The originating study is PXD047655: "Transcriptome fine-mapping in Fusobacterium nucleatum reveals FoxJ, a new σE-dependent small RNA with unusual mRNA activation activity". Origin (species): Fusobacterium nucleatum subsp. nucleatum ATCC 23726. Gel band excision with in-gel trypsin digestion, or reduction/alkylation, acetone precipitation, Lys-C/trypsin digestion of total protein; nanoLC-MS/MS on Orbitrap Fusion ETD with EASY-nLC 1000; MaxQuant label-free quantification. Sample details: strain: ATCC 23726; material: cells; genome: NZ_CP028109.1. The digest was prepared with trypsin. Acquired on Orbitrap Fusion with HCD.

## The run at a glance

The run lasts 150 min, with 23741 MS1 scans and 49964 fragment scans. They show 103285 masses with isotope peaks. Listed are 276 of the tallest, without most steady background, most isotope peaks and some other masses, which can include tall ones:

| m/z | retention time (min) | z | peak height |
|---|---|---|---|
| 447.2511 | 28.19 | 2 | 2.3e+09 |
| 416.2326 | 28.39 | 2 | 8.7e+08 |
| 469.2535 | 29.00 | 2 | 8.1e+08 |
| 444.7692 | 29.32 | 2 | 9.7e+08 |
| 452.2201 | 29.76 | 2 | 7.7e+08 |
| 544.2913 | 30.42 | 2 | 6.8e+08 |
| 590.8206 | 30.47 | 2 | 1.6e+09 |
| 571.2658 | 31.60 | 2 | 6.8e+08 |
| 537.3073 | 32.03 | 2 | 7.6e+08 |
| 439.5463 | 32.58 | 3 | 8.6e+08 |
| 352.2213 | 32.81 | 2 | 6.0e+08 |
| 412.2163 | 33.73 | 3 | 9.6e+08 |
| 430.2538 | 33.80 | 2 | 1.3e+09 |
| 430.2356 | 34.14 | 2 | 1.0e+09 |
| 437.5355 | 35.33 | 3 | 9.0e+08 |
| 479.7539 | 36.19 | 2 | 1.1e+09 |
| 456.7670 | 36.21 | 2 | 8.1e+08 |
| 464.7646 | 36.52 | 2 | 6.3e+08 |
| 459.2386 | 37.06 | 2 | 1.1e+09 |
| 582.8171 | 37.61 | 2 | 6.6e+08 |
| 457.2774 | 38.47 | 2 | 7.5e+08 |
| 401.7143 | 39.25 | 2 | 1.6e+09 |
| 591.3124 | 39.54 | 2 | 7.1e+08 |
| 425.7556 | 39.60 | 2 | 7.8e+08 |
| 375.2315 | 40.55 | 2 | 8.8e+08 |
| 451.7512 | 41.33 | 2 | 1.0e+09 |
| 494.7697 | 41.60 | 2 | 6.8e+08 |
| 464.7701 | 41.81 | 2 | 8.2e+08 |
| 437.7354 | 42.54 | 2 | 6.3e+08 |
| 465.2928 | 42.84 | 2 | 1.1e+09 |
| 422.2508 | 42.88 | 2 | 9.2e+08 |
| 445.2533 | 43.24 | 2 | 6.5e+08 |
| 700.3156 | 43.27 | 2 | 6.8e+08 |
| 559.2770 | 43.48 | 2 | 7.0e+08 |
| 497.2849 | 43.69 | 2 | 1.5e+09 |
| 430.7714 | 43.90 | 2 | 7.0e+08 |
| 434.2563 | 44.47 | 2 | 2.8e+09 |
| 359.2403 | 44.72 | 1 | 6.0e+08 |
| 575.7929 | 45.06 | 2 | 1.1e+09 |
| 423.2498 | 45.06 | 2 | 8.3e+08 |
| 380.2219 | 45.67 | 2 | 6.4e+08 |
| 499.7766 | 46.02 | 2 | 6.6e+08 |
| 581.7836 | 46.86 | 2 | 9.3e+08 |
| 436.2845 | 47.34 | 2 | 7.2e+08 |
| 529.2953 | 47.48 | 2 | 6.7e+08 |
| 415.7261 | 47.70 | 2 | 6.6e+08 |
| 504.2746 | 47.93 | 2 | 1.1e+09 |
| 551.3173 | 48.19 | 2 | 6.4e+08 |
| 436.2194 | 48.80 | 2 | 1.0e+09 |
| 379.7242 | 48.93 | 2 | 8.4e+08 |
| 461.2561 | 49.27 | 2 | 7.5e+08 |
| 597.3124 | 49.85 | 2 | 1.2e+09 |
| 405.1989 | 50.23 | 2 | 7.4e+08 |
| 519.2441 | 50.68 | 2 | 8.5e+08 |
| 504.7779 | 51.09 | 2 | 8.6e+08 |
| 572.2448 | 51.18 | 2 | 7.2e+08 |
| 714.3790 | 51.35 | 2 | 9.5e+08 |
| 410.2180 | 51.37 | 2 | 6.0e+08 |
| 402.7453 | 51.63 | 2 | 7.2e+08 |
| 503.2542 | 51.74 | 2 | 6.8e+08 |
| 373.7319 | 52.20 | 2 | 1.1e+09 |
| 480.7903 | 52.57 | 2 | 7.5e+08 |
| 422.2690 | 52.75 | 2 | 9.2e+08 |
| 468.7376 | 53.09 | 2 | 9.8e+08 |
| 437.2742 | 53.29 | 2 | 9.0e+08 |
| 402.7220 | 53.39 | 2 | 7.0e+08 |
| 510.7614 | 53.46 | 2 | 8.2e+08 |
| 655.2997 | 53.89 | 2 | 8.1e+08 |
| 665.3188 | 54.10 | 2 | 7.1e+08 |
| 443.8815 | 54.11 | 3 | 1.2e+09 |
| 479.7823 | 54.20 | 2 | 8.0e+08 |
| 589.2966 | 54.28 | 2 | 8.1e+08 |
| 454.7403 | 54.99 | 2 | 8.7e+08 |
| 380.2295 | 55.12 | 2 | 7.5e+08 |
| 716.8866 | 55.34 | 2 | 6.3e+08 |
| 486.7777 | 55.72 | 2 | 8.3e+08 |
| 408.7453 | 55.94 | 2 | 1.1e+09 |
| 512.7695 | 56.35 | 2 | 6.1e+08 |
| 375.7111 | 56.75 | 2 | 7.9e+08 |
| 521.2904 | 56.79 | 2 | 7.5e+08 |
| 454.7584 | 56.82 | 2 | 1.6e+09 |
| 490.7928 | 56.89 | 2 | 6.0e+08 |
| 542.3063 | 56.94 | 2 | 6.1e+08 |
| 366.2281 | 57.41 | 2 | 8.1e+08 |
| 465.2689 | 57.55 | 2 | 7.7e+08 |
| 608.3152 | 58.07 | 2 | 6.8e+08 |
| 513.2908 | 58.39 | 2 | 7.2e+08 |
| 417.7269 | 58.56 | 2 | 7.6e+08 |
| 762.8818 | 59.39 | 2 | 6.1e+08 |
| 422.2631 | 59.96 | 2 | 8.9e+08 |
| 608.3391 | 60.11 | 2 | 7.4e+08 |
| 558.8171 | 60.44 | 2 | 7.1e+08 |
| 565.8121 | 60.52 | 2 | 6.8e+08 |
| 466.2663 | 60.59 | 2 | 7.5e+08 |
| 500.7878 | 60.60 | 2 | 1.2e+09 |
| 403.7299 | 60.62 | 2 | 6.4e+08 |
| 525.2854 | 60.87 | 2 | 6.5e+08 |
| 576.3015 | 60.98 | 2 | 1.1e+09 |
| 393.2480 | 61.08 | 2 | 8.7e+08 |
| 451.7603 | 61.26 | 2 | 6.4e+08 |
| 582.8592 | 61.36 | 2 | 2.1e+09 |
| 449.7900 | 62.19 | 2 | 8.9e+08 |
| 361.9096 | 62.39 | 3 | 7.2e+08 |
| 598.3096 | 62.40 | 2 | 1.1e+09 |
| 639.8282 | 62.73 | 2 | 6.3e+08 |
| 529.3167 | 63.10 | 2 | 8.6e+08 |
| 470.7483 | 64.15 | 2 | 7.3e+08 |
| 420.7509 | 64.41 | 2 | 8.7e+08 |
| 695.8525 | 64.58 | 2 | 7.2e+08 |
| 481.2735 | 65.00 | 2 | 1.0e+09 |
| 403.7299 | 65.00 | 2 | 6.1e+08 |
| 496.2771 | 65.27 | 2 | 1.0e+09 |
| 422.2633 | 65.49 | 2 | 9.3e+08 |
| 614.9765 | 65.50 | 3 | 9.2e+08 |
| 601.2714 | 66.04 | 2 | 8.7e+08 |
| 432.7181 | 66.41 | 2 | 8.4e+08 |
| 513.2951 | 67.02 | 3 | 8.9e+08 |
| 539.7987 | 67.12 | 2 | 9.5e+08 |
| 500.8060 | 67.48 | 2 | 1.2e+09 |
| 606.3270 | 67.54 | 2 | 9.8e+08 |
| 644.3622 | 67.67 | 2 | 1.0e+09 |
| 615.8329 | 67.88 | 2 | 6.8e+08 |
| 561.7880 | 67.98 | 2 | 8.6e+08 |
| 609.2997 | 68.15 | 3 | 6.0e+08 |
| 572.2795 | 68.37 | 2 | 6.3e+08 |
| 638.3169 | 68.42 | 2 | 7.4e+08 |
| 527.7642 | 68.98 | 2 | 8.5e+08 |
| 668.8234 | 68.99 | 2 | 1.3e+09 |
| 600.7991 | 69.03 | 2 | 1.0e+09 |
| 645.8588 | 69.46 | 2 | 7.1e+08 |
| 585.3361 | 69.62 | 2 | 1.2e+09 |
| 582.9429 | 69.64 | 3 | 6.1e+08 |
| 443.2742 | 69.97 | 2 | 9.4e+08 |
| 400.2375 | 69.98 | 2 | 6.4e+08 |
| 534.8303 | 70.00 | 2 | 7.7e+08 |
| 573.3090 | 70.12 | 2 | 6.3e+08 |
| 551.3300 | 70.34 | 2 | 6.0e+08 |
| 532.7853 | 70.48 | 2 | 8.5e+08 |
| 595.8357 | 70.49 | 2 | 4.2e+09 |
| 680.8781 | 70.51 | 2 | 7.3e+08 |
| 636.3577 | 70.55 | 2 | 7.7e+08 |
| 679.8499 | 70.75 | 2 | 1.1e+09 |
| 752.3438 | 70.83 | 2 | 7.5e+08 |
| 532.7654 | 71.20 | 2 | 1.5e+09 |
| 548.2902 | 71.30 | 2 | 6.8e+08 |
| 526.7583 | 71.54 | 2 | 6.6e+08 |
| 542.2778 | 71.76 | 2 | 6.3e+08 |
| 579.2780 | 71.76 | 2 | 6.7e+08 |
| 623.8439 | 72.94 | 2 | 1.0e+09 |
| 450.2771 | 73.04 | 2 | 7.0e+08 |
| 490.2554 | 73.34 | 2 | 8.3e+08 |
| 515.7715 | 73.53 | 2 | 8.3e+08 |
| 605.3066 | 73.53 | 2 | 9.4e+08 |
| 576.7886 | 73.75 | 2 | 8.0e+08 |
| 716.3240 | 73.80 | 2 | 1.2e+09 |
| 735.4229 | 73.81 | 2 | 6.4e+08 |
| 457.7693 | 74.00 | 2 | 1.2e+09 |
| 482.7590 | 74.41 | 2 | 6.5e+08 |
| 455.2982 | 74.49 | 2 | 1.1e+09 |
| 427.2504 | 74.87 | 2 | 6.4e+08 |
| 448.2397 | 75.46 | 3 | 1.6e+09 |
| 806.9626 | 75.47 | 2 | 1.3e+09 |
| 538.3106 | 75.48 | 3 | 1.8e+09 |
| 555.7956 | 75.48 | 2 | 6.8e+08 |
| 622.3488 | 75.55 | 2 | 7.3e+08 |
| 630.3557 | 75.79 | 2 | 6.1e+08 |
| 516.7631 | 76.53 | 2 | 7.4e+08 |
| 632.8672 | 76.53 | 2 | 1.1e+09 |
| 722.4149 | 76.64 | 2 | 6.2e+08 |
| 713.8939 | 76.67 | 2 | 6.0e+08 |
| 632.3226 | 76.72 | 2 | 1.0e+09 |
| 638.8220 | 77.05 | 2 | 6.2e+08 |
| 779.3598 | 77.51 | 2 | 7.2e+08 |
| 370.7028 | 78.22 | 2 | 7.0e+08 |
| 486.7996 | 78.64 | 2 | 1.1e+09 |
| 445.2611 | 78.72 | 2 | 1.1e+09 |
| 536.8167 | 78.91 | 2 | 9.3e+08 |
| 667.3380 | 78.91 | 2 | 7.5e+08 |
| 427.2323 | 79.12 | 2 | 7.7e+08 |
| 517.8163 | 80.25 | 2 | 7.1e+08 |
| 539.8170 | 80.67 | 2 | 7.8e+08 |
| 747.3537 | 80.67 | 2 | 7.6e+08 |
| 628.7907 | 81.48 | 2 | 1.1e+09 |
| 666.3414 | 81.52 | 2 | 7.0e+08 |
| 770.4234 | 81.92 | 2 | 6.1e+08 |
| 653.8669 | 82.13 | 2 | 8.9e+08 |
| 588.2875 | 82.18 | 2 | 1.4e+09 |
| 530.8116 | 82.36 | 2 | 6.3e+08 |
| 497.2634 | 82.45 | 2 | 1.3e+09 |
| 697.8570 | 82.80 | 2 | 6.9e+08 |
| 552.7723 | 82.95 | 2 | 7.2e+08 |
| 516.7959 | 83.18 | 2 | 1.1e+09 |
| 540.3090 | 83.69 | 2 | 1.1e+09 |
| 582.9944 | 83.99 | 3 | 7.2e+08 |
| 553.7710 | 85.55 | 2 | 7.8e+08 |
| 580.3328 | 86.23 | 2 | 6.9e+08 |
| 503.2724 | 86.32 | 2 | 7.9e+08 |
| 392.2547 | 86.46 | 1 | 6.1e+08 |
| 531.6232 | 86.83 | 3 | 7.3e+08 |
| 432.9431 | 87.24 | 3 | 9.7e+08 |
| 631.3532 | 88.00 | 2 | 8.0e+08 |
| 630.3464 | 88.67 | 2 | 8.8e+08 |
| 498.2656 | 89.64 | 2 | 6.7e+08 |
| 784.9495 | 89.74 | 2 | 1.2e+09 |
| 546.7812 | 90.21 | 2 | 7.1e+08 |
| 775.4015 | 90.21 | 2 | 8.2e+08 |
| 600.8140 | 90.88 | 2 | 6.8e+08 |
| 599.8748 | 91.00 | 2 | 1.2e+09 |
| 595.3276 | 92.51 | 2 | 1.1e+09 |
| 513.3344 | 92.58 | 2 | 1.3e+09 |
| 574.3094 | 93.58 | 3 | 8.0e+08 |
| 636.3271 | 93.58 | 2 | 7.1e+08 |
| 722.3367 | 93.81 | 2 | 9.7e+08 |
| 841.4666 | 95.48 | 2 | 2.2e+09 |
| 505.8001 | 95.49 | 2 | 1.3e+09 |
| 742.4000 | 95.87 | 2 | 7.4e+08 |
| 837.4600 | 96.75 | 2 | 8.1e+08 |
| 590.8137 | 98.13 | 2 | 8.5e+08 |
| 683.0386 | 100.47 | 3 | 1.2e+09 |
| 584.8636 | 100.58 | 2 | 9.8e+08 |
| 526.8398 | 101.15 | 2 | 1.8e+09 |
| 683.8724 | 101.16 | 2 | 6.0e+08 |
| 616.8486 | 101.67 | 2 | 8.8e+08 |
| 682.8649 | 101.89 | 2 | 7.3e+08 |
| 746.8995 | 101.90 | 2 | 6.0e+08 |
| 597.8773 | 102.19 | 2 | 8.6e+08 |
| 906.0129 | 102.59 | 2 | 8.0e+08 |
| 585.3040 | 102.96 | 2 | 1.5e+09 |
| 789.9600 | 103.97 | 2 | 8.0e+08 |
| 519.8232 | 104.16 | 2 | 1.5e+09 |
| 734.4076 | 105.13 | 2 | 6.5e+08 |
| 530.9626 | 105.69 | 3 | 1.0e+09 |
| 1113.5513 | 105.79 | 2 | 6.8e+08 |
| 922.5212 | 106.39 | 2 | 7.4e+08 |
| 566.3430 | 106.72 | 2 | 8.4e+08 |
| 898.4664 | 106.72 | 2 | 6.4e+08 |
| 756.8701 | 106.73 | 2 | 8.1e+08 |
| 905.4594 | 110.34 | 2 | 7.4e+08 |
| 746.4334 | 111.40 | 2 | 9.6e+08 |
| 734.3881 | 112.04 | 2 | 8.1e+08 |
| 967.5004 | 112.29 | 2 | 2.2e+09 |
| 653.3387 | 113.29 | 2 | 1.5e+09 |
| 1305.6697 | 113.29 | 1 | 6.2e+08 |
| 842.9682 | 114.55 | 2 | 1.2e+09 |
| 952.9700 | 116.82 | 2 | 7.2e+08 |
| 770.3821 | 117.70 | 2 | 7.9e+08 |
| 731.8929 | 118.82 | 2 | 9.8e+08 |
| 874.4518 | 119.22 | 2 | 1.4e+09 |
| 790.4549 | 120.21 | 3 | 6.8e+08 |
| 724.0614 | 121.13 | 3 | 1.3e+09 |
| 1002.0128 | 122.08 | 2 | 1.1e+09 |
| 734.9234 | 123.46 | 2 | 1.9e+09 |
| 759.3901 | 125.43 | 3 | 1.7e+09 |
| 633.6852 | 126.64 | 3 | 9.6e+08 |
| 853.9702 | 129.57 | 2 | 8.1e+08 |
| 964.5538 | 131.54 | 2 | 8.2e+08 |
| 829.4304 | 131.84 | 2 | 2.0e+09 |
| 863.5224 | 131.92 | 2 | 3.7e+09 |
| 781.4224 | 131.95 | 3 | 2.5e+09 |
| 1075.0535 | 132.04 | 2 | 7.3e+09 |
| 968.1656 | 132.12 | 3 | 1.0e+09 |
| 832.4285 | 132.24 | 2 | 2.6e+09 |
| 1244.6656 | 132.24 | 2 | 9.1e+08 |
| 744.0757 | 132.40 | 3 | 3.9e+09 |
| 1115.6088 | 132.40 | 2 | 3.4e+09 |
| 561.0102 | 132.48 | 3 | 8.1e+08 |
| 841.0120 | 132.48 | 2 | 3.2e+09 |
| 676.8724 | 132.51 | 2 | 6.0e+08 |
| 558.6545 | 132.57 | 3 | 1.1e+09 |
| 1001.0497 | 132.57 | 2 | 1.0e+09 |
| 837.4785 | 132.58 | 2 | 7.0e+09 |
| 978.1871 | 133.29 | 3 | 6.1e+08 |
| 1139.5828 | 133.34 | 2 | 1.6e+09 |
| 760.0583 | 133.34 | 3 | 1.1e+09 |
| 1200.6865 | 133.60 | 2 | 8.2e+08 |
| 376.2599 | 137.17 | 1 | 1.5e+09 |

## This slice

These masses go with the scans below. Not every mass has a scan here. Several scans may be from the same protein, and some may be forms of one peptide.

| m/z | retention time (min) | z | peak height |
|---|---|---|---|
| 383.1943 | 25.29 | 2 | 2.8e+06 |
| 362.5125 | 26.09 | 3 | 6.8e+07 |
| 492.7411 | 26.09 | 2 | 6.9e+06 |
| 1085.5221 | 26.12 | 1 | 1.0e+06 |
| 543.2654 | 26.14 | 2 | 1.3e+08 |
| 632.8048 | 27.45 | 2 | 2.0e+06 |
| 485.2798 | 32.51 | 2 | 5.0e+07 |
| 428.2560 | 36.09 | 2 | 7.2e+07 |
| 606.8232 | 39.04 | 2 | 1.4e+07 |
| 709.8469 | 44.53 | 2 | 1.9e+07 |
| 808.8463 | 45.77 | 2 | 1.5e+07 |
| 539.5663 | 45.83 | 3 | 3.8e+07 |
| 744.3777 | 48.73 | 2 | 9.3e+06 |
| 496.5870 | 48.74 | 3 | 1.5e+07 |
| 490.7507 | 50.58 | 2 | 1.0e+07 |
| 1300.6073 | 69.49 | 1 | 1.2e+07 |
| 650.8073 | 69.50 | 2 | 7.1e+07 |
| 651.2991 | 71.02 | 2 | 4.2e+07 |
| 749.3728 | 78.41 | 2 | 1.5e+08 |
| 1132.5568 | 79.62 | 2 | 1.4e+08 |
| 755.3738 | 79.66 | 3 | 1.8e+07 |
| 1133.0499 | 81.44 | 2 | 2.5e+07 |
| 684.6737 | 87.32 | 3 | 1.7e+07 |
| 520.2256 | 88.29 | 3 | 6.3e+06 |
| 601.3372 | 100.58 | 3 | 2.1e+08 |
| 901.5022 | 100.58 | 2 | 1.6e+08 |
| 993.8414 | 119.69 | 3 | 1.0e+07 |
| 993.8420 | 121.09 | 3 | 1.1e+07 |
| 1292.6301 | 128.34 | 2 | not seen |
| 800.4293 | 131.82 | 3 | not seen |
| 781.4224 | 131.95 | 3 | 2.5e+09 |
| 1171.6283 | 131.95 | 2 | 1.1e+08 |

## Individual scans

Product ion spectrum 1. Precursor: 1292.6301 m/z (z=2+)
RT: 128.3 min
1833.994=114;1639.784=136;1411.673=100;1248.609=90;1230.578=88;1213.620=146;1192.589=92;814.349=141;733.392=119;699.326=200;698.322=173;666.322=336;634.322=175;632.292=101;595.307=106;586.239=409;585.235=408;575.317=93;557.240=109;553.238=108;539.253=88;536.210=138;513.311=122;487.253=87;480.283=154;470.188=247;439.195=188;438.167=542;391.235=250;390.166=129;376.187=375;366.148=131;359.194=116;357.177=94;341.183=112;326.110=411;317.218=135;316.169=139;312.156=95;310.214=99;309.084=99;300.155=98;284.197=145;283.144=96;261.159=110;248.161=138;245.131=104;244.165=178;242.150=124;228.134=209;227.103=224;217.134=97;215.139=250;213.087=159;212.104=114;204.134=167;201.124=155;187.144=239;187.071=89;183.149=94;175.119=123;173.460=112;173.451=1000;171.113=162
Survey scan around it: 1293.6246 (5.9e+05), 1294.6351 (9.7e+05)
Best candidate: unassigned

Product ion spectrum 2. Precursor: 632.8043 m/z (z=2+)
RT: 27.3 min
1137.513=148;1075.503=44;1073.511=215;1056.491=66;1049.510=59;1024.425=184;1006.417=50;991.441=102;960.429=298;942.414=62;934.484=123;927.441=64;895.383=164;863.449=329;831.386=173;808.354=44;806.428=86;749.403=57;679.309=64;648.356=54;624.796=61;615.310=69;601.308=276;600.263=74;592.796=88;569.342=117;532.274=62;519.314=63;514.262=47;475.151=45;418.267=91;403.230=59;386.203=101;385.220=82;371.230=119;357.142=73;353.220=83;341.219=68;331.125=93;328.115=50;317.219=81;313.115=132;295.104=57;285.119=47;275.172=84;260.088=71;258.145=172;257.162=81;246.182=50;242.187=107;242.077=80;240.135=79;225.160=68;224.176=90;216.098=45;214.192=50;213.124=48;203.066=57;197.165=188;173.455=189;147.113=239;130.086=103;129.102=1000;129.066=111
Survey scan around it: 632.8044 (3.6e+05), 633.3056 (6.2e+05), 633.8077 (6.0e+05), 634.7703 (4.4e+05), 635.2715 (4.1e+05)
Best candidate: AGSDAGGTETTAVK [0.99]
Peak assignments: y1-H2O (129.10); y9 (863.45); y1 (147.11); b4-H2O (313.12); y10 (934.48); b2 (129.07); y1-NH3 (130.09); b4 (331.13); y4 (418.27); y8 (806.43); y3 (317.22); int GSD-H2O (242.08); int GSD (260.09); y5 (519.31); y11 (1049.51); y7 (749.40); y6 (648.36); y2 (246.18); b3 (216.10)

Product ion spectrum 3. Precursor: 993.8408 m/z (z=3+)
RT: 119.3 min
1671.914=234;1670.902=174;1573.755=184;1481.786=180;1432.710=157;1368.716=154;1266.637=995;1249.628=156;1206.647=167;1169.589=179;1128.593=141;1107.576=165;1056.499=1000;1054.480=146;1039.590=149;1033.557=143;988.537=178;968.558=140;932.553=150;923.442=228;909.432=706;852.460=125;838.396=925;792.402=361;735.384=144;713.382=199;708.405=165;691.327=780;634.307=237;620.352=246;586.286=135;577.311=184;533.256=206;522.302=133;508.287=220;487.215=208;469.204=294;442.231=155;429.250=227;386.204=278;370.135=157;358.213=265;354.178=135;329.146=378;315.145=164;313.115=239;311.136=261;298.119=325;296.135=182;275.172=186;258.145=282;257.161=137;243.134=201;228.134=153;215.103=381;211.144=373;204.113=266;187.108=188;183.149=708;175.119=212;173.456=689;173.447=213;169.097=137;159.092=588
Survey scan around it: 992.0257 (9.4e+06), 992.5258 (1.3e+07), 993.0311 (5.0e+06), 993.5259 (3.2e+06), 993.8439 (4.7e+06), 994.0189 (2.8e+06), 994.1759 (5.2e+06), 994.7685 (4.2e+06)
Best candidate: VDGGTGVILSAHVSLGSYPIFAFGTEEQK [0.99]
Peak assignments: y9 (1056.50); y11 (1266.64); y7 (838.40); y6 (691.33); int PI-CO (183.15); y8 (909.43); b2 (215.10); b4 (329.15); int PI (211.14); b6-H2O (469.20); y2-NH3 (258.15); y3-H2O (386.20); int PIF (358.21); b4-H2O (311.14); y5 (634.31); int PIFA (429.25); b6 (487.22); y4 (533.26); a2 (187.11); y2 (275.17); y14 (1573.76); int SAH (296.14); y10 (1169.59); b13 (1206.65); b12 (1107.58); y2-H2O (257.16); b7 (586.29)

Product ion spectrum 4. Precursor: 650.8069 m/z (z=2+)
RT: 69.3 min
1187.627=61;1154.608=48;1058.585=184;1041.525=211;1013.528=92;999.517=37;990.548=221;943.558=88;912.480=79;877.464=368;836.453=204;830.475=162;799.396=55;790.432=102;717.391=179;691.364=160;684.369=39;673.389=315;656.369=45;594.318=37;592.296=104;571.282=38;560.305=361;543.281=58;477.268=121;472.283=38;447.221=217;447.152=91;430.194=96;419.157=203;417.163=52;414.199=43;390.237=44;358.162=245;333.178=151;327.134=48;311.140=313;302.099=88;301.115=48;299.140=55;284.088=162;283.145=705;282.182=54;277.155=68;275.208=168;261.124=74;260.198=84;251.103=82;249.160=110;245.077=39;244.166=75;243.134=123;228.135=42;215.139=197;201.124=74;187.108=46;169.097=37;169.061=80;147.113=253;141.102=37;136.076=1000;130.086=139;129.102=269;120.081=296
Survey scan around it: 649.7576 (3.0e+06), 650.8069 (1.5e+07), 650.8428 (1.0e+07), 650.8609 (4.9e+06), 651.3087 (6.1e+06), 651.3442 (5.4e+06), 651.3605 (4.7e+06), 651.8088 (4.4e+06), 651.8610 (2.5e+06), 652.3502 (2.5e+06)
Best candidate: EGDYYILNGEK [0.99]
Peak assignments: Imm-Y (136.08); y5 (560.31); y6 (673.39); y1-H2O (129.10); y1 (147.11); y4 (447.22); y7 (836.45); b3-H2O (284.09); y3 (333.18); y1-NH3 (130.09); y4-NH3 (430.19); b4-H2O (447.15); b3 (302.10); b2-H2O (169.06); y5-NH3 (543.28); int NGE (301.12); y6-NH3 (656.37); int LNGE (414.20); y8 (999.52)
Probable second peptide in the scan: FYISVVDSDKK (2+, m/z 650.84): y2 (275.21); b2 (311.14); y3 (390.24); y4 (477.27); y5 (592.30); y6 (691.36); y7 (790.43); y8 (877.46); y9 (990.55)

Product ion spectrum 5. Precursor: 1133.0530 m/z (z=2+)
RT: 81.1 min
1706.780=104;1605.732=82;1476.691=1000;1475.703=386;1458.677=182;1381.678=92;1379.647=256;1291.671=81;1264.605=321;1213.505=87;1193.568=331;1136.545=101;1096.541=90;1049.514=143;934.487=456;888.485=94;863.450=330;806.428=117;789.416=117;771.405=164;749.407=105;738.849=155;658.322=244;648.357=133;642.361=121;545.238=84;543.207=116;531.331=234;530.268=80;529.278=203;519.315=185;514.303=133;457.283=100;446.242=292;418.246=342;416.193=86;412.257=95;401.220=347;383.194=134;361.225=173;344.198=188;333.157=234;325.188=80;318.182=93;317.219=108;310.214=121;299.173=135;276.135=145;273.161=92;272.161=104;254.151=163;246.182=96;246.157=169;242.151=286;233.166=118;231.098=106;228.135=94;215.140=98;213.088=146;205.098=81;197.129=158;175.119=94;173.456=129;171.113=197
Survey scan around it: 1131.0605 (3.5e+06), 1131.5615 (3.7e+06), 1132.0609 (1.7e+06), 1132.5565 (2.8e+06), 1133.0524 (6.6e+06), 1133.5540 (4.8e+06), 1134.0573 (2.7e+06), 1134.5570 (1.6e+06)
Relative to scan 2, this peptide measures about 1000.50 Da heavier. The peaks in common include scan 2's y3, y5, y6, y7, y8, y9, y10 and y11.
Best candidate: LGAFGLTEPN[Deamidated]AGSDAGGTETTAVK [0.98]
Peak assignments: y16 (1476.69); y10 (934.49); a5 (418.25); y13 (1193.57); y9 (863.45); y14 (1264.61); b5 (446.24); b3 (242.15); int GAFG (333.16); b2 (171.11); y5 (519.32); y16-H2O (1458.68); b8-H2O (771.41); int GLT-H2O (254.15); int LT-H2O (197.13); y16 2+ (738.85); int PN[Deamidated] (213.09); int GAF (276.14); y11 (1049.51); y6 (648.36); b7-H2O (642.36); b8 (789.42); y8 (806.43); int PN[Deamidated]AGSD (543.21); y3 (317.22); int TE (231.10); y7 (749.41); int GLT (272.16); y18 (1706.78); y12 (1136.55); int LT (215.14); y2 (246.18); int FGL (318.18); y17 (1605.73); int FG (205.10)

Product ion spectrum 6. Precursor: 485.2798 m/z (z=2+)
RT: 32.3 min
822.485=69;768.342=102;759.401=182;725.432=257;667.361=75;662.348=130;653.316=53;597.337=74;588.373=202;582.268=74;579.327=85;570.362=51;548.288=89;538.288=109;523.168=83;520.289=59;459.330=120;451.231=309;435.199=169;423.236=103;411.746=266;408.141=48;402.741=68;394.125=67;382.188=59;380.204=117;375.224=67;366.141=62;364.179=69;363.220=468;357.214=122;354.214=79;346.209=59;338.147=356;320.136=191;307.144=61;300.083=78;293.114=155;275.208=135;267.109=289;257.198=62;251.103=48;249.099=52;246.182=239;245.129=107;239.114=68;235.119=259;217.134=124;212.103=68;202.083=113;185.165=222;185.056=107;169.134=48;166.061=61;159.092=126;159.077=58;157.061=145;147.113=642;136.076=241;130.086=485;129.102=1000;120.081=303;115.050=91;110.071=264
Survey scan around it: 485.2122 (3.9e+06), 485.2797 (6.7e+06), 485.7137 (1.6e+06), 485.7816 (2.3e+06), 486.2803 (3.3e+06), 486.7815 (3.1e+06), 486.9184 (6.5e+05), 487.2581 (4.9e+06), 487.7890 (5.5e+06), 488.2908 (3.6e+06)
Best candidate: FPHEAIKK [0.99]
Peak assignments: y1-H2O (129.10); y1 (147.11); y1-NH3 (130.09); y6 2+ (363.22); int HEA (338.15); int HEAI (451.23); Imm-F (120.08); y7 2+ (411.75); Imm-H (110.07); y6 (725.43); y5 (588.37); int HEA-H2O (320.14); int PHEA (435.20); y2 (275.21); a2 (217.13); y4 (459.33); b2 (245.13); y6-H2O 2+ (354.21); b5 (582.27); y7 (822.49); b3-H2O (364.18); y7-H2O 2+ (402.74); y2-H2O (257.20); b3 (382.19); y5-H2O (570.36)
Probable second peptide in the scan: SNDDYEVK (2+, m/z 485.21): b2 (202.08); y2 (246.18); y3 (375.22); y4 (538.29); y5 (653.32); y6 (768.34)

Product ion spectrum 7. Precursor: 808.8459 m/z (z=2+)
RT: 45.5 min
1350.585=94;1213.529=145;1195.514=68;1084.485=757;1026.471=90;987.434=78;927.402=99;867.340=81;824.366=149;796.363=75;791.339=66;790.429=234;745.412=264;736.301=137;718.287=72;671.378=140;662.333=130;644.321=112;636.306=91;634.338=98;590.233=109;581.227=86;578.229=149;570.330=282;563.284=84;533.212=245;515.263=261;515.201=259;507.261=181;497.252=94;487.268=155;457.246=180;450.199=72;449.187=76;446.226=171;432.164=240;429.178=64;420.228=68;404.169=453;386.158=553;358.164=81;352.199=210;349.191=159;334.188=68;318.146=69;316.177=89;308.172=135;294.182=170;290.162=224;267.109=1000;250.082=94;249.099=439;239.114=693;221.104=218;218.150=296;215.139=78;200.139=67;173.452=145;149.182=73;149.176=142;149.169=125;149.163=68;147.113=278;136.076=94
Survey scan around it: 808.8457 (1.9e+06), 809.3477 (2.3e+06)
Best candidate: EHHEPYGMESAMAK [0.99]
Peak assignments: b2 (267.11); y10 (1084.49); a2 (239.11); b3-H2O (386.16); b3 (404.17); b2-H2O (249.10); y2 (218.15); y1 (147.11); b4-H2O (515.20); b4 (533.21); y5 (507.26); y3 (349.19); int PYGME (578.23); y8 (824.37); y11 (1213.53); b10-H2O 2+ (590.23); Imm-Y (136.08); y12 (1350.59); y6 (636.31); y9 (987.43); int PYGM (449.19); int PYG (318.15); y4 (420.23); y11-H2O (1195.51); y2-H2O (200.14)

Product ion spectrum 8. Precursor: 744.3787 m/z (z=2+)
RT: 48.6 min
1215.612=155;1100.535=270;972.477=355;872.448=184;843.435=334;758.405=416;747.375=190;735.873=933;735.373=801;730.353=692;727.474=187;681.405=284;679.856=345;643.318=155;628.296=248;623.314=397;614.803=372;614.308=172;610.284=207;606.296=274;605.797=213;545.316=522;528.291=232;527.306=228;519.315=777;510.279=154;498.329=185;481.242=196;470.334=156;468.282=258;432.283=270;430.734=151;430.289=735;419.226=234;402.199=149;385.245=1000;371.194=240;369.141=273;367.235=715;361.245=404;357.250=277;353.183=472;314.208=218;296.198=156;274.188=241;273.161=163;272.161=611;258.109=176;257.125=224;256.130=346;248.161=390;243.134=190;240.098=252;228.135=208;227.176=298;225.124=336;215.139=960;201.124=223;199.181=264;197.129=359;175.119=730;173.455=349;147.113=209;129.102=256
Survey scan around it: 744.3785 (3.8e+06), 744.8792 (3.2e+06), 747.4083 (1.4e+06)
Best candidate: EIQQEISDDRVR [0.99]
Peak assignments: a2 (215.14); p-H2O 2+ isotope (735.87); p-H2O 2+ (735.37); y3 (430.29); y1 (175.12); y6-NH3 (730.35); y4 (545.32); b3-H2O (353.18); y10 2+ (623.31); y10-NH3 2+ (614.80); y8-NH3 (972.48); y11 2+ (679.86); b2-H2O (225.12); y7-NH3 (843.44); y9-NH3 (1100.54); int QE-H2O (240.10); b5 (628.30); y2 (274.19); b3 (371.19); y4-NH3 (528.29); y4-H2O (527.31); int QQ (257.13); int IS (201.12); b5-H2O (610.28); b4-H2O (481.24); b2 (243.13); y6 (747.38); int QE (258.11); y10-H2O 2+ (614.31); y5-NH3 (643.32); y7 2+ (430.73)

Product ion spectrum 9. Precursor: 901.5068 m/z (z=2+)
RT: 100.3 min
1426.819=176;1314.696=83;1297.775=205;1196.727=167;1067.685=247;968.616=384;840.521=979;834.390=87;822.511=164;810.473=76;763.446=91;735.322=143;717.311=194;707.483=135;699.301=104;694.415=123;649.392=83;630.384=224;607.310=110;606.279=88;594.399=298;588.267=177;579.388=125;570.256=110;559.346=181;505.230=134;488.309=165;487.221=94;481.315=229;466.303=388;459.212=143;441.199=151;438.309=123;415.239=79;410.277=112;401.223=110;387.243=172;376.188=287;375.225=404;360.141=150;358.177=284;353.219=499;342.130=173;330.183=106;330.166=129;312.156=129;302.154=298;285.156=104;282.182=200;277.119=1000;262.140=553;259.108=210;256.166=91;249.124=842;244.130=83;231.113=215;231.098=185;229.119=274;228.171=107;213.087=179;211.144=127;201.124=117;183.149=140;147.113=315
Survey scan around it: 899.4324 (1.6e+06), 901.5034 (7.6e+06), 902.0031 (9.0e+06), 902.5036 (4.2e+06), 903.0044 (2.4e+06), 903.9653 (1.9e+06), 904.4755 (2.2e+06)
Best candidate: EFVETEVKPIAAILDK [0.90]
Peak assignments: b2 (277.12); y8 (840.52); a2 (249.12); y2 (262.14); int PIAA (353.22); y3 (375.23); int PIAAI (466.30); y9 (968.62); y1 (147.11); b3 (376.19); b3-H2O (358.18); int VE (229.12); y10 (1067.69); y6 (630.38); b2-H2O (259.11); y12 (1297.78); int PIA (282.18); b6-H2O (717.31); int ET (231.10); y5 (559.35); int ET-H2O (213.09); b5-H2O (588.27); y13 (1426.82); int ETE-H2O (342.13); y11 (1196.73); y4 (488.31); y8-H2O (822.51); int ETE (360.14); int VETE (459.21); b6 (735.32); int PI-CO (183.15); b4 (505.23); int VET-H2O (312.16); int VET (330.17); int PI (211.14); int PIAAIL (579.39); int VKPI (438.31); int VE-CO (201.12); int KPIA (410.28); int VK (228.17); b4-H2O (487.22); int IAA (256.17); y14 2+ (763.45); b5 (606.28); b7 (834.39); y2-H2O (244.13); b12 (1314.70); y12 2+ (649.39)

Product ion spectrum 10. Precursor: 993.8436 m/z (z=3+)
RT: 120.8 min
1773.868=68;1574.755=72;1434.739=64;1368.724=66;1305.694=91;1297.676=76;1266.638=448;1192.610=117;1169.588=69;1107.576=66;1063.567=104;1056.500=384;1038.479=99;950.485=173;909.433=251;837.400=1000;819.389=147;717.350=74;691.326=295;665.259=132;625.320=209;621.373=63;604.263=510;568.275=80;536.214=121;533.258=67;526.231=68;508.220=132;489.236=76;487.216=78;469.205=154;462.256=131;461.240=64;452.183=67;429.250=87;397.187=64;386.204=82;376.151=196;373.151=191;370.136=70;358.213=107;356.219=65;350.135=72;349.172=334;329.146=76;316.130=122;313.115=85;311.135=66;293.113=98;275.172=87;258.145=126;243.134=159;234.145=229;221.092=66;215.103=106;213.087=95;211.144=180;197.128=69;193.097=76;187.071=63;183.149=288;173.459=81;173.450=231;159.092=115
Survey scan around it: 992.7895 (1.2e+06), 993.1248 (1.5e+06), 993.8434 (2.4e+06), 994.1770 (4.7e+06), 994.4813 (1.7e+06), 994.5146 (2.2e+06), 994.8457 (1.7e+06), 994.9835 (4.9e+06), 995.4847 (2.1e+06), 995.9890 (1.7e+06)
Same precursor as scan 3, but 2 min later. Recurring here: scan 3's b12, y2, y4, y6, y8, y9, y10 and y11.
Best candidate: VDGGTGVILSAHVSLGSYPIFAFGTEEQK [0.90]
Peak assignments: y11 (1266.64); y9 (1056.50); y6 (691.33); y8 (909.43); b6-H2O (469.21); y2-NH3 (258.15); int PIF (358.21); b2 (215.10); int PIFA (429.25); y2 (275.17); y3-H2O (386.20); b7-H2O (568.28); b6 (487.22); b4 (329.15); y10 (1169.59); y16 (1773.87); y4 (533.26); b12 (1107.58); b4-H2O (311.14); int SYPI (461.24)

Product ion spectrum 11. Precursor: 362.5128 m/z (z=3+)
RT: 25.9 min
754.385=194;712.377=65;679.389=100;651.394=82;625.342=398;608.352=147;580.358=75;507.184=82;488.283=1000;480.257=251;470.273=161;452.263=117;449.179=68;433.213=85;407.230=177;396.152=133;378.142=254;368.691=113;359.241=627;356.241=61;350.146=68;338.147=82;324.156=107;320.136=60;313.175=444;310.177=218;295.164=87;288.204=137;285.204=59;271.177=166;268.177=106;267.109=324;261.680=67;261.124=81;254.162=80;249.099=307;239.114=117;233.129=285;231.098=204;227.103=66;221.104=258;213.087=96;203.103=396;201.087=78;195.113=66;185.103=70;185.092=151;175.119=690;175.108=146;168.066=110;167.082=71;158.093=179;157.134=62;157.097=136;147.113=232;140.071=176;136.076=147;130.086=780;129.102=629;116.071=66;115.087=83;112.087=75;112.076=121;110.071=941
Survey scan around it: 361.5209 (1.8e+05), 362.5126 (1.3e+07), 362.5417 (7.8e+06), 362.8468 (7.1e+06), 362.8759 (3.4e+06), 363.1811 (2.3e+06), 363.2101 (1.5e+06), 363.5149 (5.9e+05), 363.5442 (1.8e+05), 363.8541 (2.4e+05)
Best candidate: TTEEHEALR [0.99]
Peak assignments: y4 (488.28); Imm-H (110.07); y1 (175.12); y3 (359.24); y5 2+ (313.18); y5 (625.34); b2 (203.10); int EH (267.11); int EH-H2O (249.10); int EEH-H2O (378.14); int TE (231.10); y6 (754.39); y1-NH3 (158.09); y2-NH3 (271.18); y4-H2O (470.27); b2-H2O (185.09); a2 (175.11); y2 (288.20); int EEH (396.15); int EH-CO (239.11); y6-H2O 2+ (368.69); int TE-H2O (213.09); y7-H2O 2+ (433.21); int HEA (338.15); int EA (201.09); Imm-R-NH3 (112.09); int HEA-H2O (320.14)

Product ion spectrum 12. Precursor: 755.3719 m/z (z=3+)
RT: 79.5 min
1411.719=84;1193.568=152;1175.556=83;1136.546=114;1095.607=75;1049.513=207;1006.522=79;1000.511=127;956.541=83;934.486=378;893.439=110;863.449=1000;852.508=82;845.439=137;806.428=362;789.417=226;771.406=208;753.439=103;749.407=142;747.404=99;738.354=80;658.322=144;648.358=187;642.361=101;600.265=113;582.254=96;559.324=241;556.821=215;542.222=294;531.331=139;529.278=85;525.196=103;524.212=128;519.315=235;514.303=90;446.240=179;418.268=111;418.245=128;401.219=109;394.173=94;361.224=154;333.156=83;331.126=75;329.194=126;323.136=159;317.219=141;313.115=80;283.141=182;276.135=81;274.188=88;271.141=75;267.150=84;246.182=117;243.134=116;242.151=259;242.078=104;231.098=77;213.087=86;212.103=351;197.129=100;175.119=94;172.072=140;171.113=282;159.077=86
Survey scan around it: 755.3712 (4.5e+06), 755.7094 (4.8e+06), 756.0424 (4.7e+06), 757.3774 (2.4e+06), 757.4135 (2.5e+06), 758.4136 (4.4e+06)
Compared with scan 5, the neutral mass is about 1.00 Da lighter. Shared peaks include that scan's y6, y7, y8, y9, y10, y11, y12 and y13. Shifted by that mass, divided by the ion's charge: scan 5's y16 2+ to 738.35.
Best candidate: LGAFGLTEPNAGSDAGGTETTAVK [0.99]
Peak assignments: y9 (863.45); y10 (934.49); y8 (806.43); int PN (212.10); int PNAGSD (542.22); b2 (171.11); b3 (242.15); b6 (559.32); y5 (519.32); b8 (789.42); b8-H2O (771.41); y11 (1049.51); y6 (648.36); int PNA (283.14); b5 (446.24); y13 (1193.57); y7 (749.41); y3 (317.22); a6 (531.33); y9-H2O (845.44); a5 (418.25); b10 (1000.51); y2 (246.18); y12 (1136.55); y4 (418.27); b7-H2O (642.36); int GT (159.08); int TE-H2O (213.09); y13-H2O (1175.56); int GAFG (333.16); int GAF (276.14); y16 2+ (738.35); int TE (231.10); int AGSD (331.13)

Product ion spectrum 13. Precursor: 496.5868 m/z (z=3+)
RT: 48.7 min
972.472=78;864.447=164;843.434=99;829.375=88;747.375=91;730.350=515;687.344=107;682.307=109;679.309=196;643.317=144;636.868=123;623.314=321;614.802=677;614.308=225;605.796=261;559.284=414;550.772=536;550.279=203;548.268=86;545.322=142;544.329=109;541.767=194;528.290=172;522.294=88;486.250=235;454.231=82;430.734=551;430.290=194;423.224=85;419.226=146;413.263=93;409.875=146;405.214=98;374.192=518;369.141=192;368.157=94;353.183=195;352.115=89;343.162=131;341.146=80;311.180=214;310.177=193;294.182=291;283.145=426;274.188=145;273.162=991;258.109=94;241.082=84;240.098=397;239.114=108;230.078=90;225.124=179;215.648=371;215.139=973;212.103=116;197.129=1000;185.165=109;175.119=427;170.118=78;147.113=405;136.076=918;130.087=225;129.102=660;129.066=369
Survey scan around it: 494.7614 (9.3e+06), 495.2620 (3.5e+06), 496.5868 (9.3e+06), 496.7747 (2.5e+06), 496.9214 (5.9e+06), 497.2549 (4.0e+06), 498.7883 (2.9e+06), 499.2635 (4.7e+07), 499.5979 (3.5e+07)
Same neutral mass as scan 8, in a different charge state and at about the same time. The peaks in common include that scan's y1, y2, y3, y4, y6, y7 2+ and y10 2+.
Best candidate: EIQQEISDDRVR [0.99]
Peak assignments: y4 2+ (273.16); a2 (215.14); y10-NH3 2+ (614.80); y7 2+ (430.73); y9-NH3 2+ (550.77); y6 2+ (374.19); y6-NH3 (730.35); y1 (175.12); y9 2+ (559.28); int QE-H2O (240.10); y3 2+ (215.65); y10 2+ (623.31); y8-H2O 2+ (486.25); y10-H2O 2+ (614.31); y9-H2O 2+ (550.28); b3-H2O (353.18); y3 (430.29); b2-H2O (225.12); y4-NH3 (528.29); y2 (274.19); y5-NH3 (643.32); y4 (545.32); y7-NH3 (843.43); int QE (258.11); y3-NH3 (413.26); y6 (747.38); y8-NH3 (972.47)

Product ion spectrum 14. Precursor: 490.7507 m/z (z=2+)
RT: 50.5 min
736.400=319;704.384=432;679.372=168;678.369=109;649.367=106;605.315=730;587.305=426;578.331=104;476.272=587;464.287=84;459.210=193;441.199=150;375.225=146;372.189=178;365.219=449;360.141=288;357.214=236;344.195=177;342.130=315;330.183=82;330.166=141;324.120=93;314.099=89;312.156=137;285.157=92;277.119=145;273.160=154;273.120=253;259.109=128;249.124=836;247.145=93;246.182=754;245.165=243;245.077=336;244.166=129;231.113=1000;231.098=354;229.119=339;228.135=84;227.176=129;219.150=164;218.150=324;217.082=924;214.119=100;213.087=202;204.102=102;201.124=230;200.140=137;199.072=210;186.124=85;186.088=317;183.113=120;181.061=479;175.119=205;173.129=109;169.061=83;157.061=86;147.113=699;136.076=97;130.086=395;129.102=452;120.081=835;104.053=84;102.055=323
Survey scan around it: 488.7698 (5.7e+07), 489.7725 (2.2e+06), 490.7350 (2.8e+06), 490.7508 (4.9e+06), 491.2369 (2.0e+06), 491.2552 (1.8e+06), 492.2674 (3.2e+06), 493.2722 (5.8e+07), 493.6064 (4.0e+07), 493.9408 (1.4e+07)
Against scan 9, the neutral mass is about 821.51 Da lighter. Recurring here: scan 9's b2 and y1. Shifted by that mass: scan 9's y11 to 375.23 (y3 here), y12 to 476.27 (y4 here), y13 to 605.32 (y5 here).
Best candidate: EFVETEVK [0.99]
Peak assignments: a2 (249.12); Imm-F (120.08); y2 (246.18); y5 (605.32); y1 (147.11); y4 (476.27); y1-H2O (129.10); y6 (704.38); y5-H2O (587.31); y1-NH3 (130.09); a1 (102.06); int ETE-H2O (342.13); int ETE (360.14); y3-H2O (357.21); int VETE (459.21); y3 (375.23); b2 (277.12); int VET (330.17); int VET-H2O (312.16); b2-H2O (259.11)

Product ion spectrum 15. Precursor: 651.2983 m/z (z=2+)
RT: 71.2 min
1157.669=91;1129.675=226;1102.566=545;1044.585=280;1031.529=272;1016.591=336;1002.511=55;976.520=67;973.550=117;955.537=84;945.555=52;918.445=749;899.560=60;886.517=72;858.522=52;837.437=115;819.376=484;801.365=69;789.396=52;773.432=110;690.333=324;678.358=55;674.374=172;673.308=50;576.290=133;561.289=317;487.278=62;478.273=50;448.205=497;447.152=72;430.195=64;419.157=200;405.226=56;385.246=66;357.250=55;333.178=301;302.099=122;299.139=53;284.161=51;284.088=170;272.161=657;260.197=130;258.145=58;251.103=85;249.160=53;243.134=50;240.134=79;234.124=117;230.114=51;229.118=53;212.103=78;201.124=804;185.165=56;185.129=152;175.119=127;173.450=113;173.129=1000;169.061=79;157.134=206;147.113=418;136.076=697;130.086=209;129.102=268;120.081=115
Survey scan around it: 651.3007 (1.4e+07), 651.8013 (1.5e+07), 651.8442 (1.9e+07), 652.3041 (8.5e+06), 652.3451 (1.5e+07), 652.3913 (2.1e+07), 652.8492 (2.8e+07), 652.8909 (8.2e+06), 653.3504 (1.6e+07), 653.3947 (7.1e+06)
Compared with scan 4, the neutral mass is about 0.98 Da heavier. Shared peaks include that scan's b3, y1 and y3. Shifted by that mass: scan 4's y4 to 448.21, y5 to 561.29, y6 to 674.37, y7 to 837.44.
Best candidate: EGDYYILN[Deamidated]GEK [0.99]
Peak assignments: Imm-Y (136.08); y4 (448.21); y1 (147.11); y5 (561.29); y3 (333.18); y1-H2O (129.10); y1-NH3 (130.09); y6 (674.37); b3-H2O (284.09); b3 (302.10); y7 (837.44); b2-H2O (169.06); b4-H2O (447.15); y4-H2O (430.20); y2-H2O (258.15)

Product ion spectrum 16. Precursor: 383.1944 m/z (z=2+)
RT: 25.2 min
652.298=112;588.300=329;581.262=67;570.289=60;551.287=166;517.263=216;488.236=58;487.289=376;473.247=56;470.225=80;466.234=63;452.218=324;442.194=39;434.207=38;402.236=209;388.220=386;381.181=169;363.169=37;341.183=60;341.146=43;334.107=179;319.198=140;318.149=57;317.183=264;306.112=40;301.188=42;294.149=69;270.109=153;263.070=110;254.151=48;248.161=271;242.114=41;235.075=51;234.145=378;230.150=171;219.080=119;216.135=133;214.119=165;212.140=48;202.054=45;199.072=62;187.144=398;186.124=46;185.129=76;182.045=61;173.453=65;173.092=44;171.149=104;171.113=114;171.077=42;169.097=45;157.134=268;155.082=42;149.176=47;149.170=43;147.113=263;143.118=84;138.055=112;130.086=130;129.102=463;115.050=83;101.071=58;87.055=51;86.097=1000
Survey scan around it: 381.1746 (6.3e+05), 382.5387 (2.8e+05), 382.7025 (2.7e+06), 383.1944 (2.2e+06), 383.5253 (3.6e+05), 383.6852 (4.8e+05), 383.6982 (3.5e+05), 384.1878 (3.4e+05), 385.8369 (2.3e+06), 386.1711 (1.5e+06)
Best candidate: LADM[Oxidation]ATK [0.99]
Peak assignments: Imm-L/I (86.10); y1-H2O (129.10); y6-CH4SO (588.30); y2 (248.16); a2 (157.13); y1 (147.11); y5-CH4SO (517.26); y4-CH4SO (402.24); int ADM[Oxidation] (334.11); y2-H2O (230.15); y3 (319.20); y1-NH3 (130.09); y6 (652.30); b2 (185.13); y5 (581.26); y4 (466.23); y3-H2O (301.19)

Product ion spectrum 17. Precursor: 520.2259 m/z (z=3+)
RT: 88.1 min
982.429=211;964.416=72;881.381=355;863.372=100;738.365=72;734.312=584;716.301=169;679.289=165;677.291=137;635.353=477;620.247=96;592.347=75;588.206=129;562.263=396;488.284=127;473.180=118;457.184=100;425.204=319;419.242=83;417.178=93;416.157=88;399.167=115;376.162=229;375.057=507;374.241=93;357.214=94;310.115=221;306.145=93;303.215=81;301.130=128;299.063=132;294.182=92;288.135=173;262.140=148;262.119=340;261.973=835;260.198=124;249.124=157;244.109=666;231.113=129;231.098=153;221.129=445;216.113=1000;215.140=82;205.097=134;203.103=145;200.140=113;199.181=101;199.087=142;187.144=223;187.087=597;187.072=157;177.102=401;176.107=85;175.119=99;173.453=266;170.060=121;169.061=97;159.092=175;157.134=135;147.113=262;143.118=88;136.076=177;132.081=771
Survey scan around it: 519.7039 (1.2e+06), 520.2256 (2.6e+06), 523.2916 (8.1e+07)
Best candidate: GWEGFTFGDHYDK [0.99]
Peak assignments: a2 (216.11); b2 (244.11); y6 (734.31); y4 (562.26); y7 (881.38); y3 (425.20); y1 (147.11); int GDH (310.12); y8 (982.43); Imm-Y (136.08); Imm-W (159.09); int GFT-H2O (288.14); y6-H2O (716.30); y2 (262.14); y5 (677.29); int GDHY (473.18); y7-H2O (863.37); int FGDH (457.18); int GFT (306.15); int DHY (416.16); y8-H2O (964.42)

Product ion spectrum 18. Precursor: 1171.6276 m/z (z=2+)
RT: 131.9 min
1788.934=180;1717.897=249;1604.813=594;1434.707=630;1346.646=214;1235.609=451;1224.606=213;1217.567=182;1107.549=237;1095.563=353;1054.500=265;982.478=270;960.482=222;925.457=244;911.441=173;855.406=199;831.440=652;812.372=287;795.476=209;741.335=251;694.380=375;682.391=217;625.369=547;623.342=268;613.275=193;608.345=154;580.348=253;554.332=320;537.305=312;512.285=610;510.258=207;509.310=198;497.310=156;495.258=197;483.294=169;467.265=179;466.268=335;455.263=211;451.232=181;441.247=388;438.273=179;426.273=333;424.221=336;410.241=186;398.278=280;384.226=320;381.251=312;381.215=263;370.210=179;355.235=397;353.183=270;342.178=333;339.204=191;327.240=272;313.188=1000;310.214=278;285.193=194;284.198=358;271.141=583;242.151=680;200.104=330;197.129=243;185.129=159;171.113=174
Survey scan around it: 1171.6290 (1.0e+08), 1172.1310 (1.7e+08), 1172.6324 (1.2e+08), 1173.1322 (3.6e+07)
Best candidate: IGIAAQALGIAQGAFEHALEYAK [0.99]
Peak assignments: int QAL (313.19); int GIA (242.15); y7 (831.44); y13 (1434.71); y15 (1604.81); int AAQ (271.14); b7 (625.37); y11 (1235.61); b4 (355.24); y6 (694.38); b3 (284.20); int AAQA (342.18); b5 (426.27); b6 (554.33); int IAAQ (384.23); b6-NH3 (537.31); a5 (398.28); a4 (327.24); y5 (623.34); y3 (381.22); y16 (1717.90); y9 (1107.55); y8 (960.48); y12-NH3 (1346.65); b9 (795.48); y4 (510.26); int EHAL (451.23); y17 (1788.93); int QALG (370.21); b2 (171.11); b7-NH3 (608.35)

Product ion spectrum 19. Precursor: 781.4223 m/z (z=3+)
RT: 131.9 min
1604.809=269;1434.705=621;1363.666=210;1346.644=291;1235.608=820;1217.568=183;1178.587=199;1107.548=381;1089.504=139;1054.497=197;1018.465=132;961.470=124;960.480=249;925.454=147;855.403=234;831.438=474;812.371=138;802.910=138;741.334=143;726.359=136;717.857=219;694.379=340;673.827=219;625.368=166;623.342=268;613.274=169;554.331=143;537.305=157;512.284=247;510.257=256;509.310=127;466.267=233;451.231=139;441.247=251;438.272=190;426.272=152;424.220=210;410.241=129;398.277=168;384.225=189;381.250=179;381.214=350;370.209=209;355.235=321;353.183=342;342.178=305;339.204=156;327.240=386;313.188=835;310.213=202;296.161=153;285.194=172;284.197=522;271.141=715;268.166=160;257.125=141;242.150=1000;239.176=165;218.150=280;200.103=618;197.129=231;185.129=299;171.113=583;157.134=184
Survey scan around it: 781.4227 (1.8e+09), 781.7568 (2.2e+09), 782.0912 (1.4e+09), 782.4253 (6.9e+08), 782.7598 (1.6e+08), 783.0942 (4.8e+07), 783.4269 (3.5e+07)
Same neutral mass as scan 18, at another charge and at about the same time. Recurring here: scan 18's y5, y6, y7, y8, y9, y11, y13 and y15.
Best candidate: IGIAAQALGIAQGAFEHALEYAK [0.99]
Peak assignments: int GIA (242.15); int QAL (313.19); y11 (1235.61); int AAQ (271.14); y13 (1434.71); int AQ (200.10); b2 (171.11); b3 (284.20); y7 (831.44); a4 (327.24); y9 (1107.55); y3 (381.21); y6 (694.38); b4 (355.24); int AAQA (342.18); int IA (185.13); y12-NH3 (1346.64); y2 (218.15); y15 (1604.81); y5 (623.34); y4 (510.26); y8 (960.48); y12-NH3 2+ (673.83); y13 2+ (717.86); y12 (1363.67); int QALG (370.21); y10 (1178.59); int IAAQ (384.23); int IA-CO (157.13); a5 (398.28); b7 (625.37); b6-NH3 (537.31); b5 (426.27); b6 (554.33); int AQG (257.13); int EHAL (451.23); y15 2+ (802.91)

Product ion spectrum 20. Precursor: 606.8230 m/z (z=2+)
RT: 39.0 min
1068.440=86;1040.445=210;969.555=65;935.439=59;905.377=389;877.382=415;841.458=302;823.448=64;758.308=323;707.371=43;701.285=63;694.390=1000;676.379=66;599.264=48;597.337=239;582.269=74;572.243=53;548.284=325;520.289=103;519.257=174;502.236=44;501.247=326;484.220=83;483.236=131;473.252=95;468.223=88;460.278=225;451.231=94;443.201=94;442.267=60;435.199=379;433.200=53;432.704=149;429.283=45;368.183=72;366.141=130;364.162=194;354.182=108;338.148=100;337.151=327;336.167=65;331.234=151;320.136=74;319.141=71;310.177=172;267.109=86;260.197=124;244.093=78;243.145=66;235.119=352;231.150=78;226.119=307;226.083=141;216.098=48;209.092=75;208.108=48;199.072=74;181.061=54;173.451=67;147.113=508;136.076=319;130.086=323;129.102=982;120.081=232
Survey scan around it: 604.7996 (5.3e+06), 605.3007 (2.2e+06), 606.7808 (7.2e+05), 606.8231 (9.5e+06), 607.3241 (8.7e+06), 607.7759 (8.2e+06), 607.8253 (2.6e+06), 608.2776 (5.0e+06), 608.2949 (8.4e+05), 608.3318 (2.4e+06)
Best candidate: ENKFPHEAIK [0.99]
Peak assignments: y6 (694.39); y1-H2O (129.10); y1 (147.11); int PHEA (435.20); int PH (235.12); b4-H2O (501.25); int PHEAI (548.28); y1-NH3 (130.09); y7 (841.46); y5 (597.34); Imm-F (120.08); y4 (460.28); int PHE (364.16); b4 (519.26); y3 (331.23); b7-H2O 2+ (432.70); b2-H2O (226.08); y2 (260.20); b3-H2O (354.18); int HEA (338.15); int HEAI (451.23); b8-H2O 2+ (468.22); int HE (267.11); b2 (244.09); int HEA-H2O (320.14); b6-H2O 2+ (368.18); y6-H2O (676.38); int NK (243.15); y8 (969.56); y7-H2O (823.45); y4-H2O (442.27); b8-H2O (935.44); b7-NH3 2+ (433.20); a2 (216.10); b4-NH3 (502.24)
Probable second peptide in the scan: NRGDEEGFYK (2+, m/z 607.78): y2 (310.18); b4 (443.20); b5 (572.24); b6 (701.29); b7 (758.31); b8 (905.38); b9 (1068.44)

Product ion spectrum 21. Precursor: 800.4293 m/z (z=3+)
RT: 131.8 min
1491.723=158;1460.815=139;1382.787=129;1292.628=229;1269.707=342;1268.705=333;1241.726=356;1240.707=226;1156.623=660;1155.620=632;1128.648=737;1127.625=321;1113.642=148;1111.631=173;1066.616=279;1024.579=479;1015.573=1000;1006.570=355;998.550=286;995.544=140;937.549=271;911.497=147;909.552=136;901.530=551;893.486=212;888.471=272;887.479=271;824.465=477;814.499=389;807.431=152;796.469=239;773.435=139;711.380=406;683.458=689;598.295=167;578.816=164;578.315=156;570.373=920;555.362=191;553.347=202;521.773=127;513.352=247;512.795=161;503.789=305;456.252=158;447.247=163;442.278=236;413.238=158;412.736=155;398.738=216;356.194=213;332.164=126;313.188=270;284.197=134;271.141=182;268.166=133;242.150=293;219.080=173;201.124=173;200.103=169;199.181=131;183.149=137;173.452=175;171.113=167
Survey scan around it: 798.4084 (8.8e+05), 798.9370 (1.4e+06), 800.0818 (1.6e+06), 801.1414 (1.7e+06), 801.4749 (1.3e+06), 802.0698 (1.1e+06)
Best candidate: IGIAAQALGIAQGAFEH[Carbamidomethyl]ALEYAK [0.35]; or anything else [0.65]
Peak assignments: y11 (1292.63); y2-NH3 (201.12); b2 (171.11); y13 (1491.72); b3 (284.20); b15 (1382.79)

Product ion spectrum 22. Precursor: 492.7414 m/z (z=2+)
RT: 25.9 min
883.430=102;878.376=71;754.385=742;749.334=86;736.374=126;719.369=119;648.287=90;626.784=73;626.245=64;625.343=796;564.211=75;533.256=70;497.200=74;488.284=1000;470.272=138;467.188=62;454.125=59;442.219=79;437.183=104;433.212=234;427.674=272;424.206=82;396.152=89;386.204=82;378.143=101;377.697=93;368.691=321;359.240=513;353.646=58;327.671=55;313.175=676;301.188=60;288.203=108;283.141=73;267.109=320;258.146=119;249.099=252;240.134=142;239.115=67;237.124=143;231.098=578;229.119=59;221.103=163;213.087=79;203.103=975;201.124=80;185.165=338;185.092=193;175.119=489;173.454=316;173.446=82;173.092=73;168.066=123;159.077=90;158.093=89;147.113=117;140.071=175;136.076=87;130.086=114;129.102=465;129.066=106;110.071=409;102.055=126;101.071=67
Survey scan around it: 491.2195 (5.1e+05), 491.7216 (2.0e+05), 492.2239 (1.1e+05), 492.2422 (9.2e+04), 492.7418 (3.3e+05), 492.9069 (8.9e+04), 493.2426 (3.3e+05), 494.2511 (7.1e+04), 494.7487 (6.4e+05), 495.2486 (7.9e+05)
Against scan 11, the neutral mass is about 101.05 Da lighter. The two peak together, so the shorter may have broken off the longer in the ion source. The peaks in common include scan 11's y1, y2, y3, y4, y5, y5 2+ and y6.
Best candidate: TEEHEALR [0.99]
Peak assignments: y4 (488.28); a2 (203.10); y5 (625.34); y6 (754.39); y5 2+ (313.18); b2 (231.10); y3 (359.24); y1 (175.12); Imm-H (110.07); y6-H2O 2+ (368.69); int EH (267.11); int EH-H2O (249.10); y7-H2O 2+ (433.21); y4-H2O (470.27); Imm-E (102.06); y6-H2O (736.37); y2 (288.20); y7 (883.43); int EEH-H2O (378.14); y6 2+ (377.70); y1-NH3 (158.09); int EEH (396.15); b2-H2O (213.09); y7 2+ (442.22); b4 (497.20); int EH-CO (239.12); b5 (626.25); int EHEA (467.19)

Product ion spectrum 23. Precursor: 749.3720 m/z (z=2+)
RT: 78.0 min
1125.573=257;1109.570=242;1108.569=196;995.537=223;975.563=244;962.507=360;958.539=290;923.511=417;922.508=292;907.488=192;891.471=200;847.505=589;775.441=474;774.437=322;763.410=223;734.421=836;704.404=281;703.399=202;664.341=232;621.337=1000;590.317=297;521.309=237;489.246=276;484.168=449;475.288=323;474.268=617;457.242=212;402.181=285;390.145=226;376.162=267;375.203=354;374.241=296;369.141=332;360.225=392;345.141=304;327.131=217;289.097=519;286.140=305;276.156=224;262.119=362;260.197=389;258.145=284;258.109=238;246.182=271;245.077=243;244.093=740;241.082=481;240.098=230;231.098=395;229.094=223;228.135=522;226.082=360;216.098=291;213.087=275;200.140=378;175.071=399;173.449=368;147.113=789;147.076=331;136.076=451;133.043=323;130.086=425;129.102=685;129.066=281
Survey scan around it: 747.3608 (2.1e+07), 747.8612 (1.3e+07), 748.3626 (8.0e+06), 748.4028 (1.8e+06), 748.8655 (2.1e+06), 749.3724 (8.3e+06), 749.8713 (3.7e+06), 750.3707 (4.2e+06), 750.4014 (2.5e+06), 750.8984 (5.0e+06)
Best candidate: SSSTC[Carbamidomethyl]QLLFNNVK [0.99]
Peak assignments: y5 (621.34); y6 (734.42); y1 (147.11); b3-H2O (244.09); y1-H2O (129.10); y4 (474.27); y7 (847.51); y1-NH3 (130.09); b2 (175.07); y3 (360.23); int LFN (375.20); a2 (147.08); Imm-C(cam) (133.04); b4-H2O (345.14); y8-NH3 (958.54); int C[Carbamidomethyl]QL (402.18); int LFNN (489.25); y2 (246.18); int FNN (376.16); y8 (975.56); int TC[Carbamidomethyl]Q (390.15); y4-NH3 (457.24)

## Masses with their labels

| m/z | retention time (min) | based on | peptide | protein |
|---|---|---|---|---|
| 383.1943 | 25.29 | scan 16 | LADM[Oxidation]ATK | bcd |
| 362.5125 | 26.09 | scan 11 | TTEEHEALR | bcd |
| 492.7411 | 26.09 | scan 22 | TEEHEALR | bcd |
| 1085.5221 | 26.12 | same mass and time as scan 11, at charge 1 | TTEEHEALR | bcd |
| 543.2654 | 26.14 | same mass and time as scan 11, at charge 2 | TTEEHEALR | bcd |
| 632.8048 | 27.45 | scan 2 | AGSDAGGTETTAVK | bcd |
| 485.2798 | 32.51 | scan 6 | FPHEAIKK | bcd |
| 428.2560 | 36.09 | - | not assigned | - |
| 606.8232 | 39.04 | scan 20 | ENKFPHEAIK | bcd |
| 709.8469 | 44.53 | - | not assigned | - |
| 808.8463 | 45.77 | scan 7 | EHHEPYGMESAMAK | bcd |
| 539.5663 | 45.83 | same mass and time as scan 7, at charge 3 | EHHEPYGMESAMAK | bcd |
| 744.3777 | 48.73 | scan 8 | EIQQEISDDRVR | MORN repeat protein (D5RE34) |
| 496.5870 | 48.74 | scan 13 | EIQQEISDDRVR | MORN repeat protein (D5RE34) |
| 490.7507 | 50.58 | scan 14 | EFVETEVK | bcd |
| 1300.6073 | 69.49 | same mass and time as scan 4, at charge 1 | EGDYYILNGEK | bcd |
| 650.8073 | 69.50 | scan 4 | EGDYYILNGEK | bcd |
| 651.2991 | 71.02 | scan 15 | EGDYYILN[Deamidated]GEK | bcd |
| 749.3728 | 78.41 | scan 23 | SSSTC[Carbamidomethyl]QLLFNNVK | bcd |
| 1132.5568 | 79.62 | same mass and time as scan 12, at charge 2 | LGAFGLTEPNAGSDAGGTETTAVK | bcd |
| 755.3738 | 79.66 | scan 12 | LGAFGLTEPNAGSDAGGTETTAVK | bcd |
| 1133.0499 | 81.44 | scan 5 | LGAFGLTEPN[Deamidated]AGSDAGGTETTAVK | bcd |
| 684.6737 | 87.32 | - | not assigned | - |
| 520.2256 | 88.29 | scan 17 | GWEGFTFGDHYDK | bcd |
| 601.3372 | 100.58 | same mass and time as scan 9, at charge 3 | EFVETEVKPIAAILDK | bcd |
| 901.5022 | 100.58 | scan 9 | EFVETEVKPIAAILDK | bcd |
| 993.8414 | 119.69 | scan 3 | VDGGTGVILSAHVSLGSYPIFAFGTEEQK | bcd |
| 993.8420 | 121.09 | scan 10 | VDGGTGVILSAHVSLGSYPIFAFGTEEQK | bcd |
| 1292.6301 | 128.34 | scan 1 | not assigned | - |
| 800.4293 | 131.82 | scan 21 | IGIAAQALGIAQGAFEH[Carbamidomethyl]ALEYAK (only a guess) | bcd, if the peptide is right |
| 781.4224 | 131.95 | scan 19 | IGIAAQALGIAQGAFEHALEYAK | bcd |
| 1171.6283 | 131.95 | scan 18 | IGIAAQALGIAQGAFEHALEYAK | bcd |

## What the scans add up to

- Scans 2, 3, 4, 5, 6, 7, 9, 10, 11, 12, 14, 15, 16, 17, 18, 19, 20, 22 and 23: 15 peptides of Rubredoxin (bcd, D5RDA0). These scans cover residues 5-13, 18-44, 79-107, 120-154, 189-201, 206-218, 244-266, 285-291 and 307-320 of its 636 residues. Scan 21 may belong here too.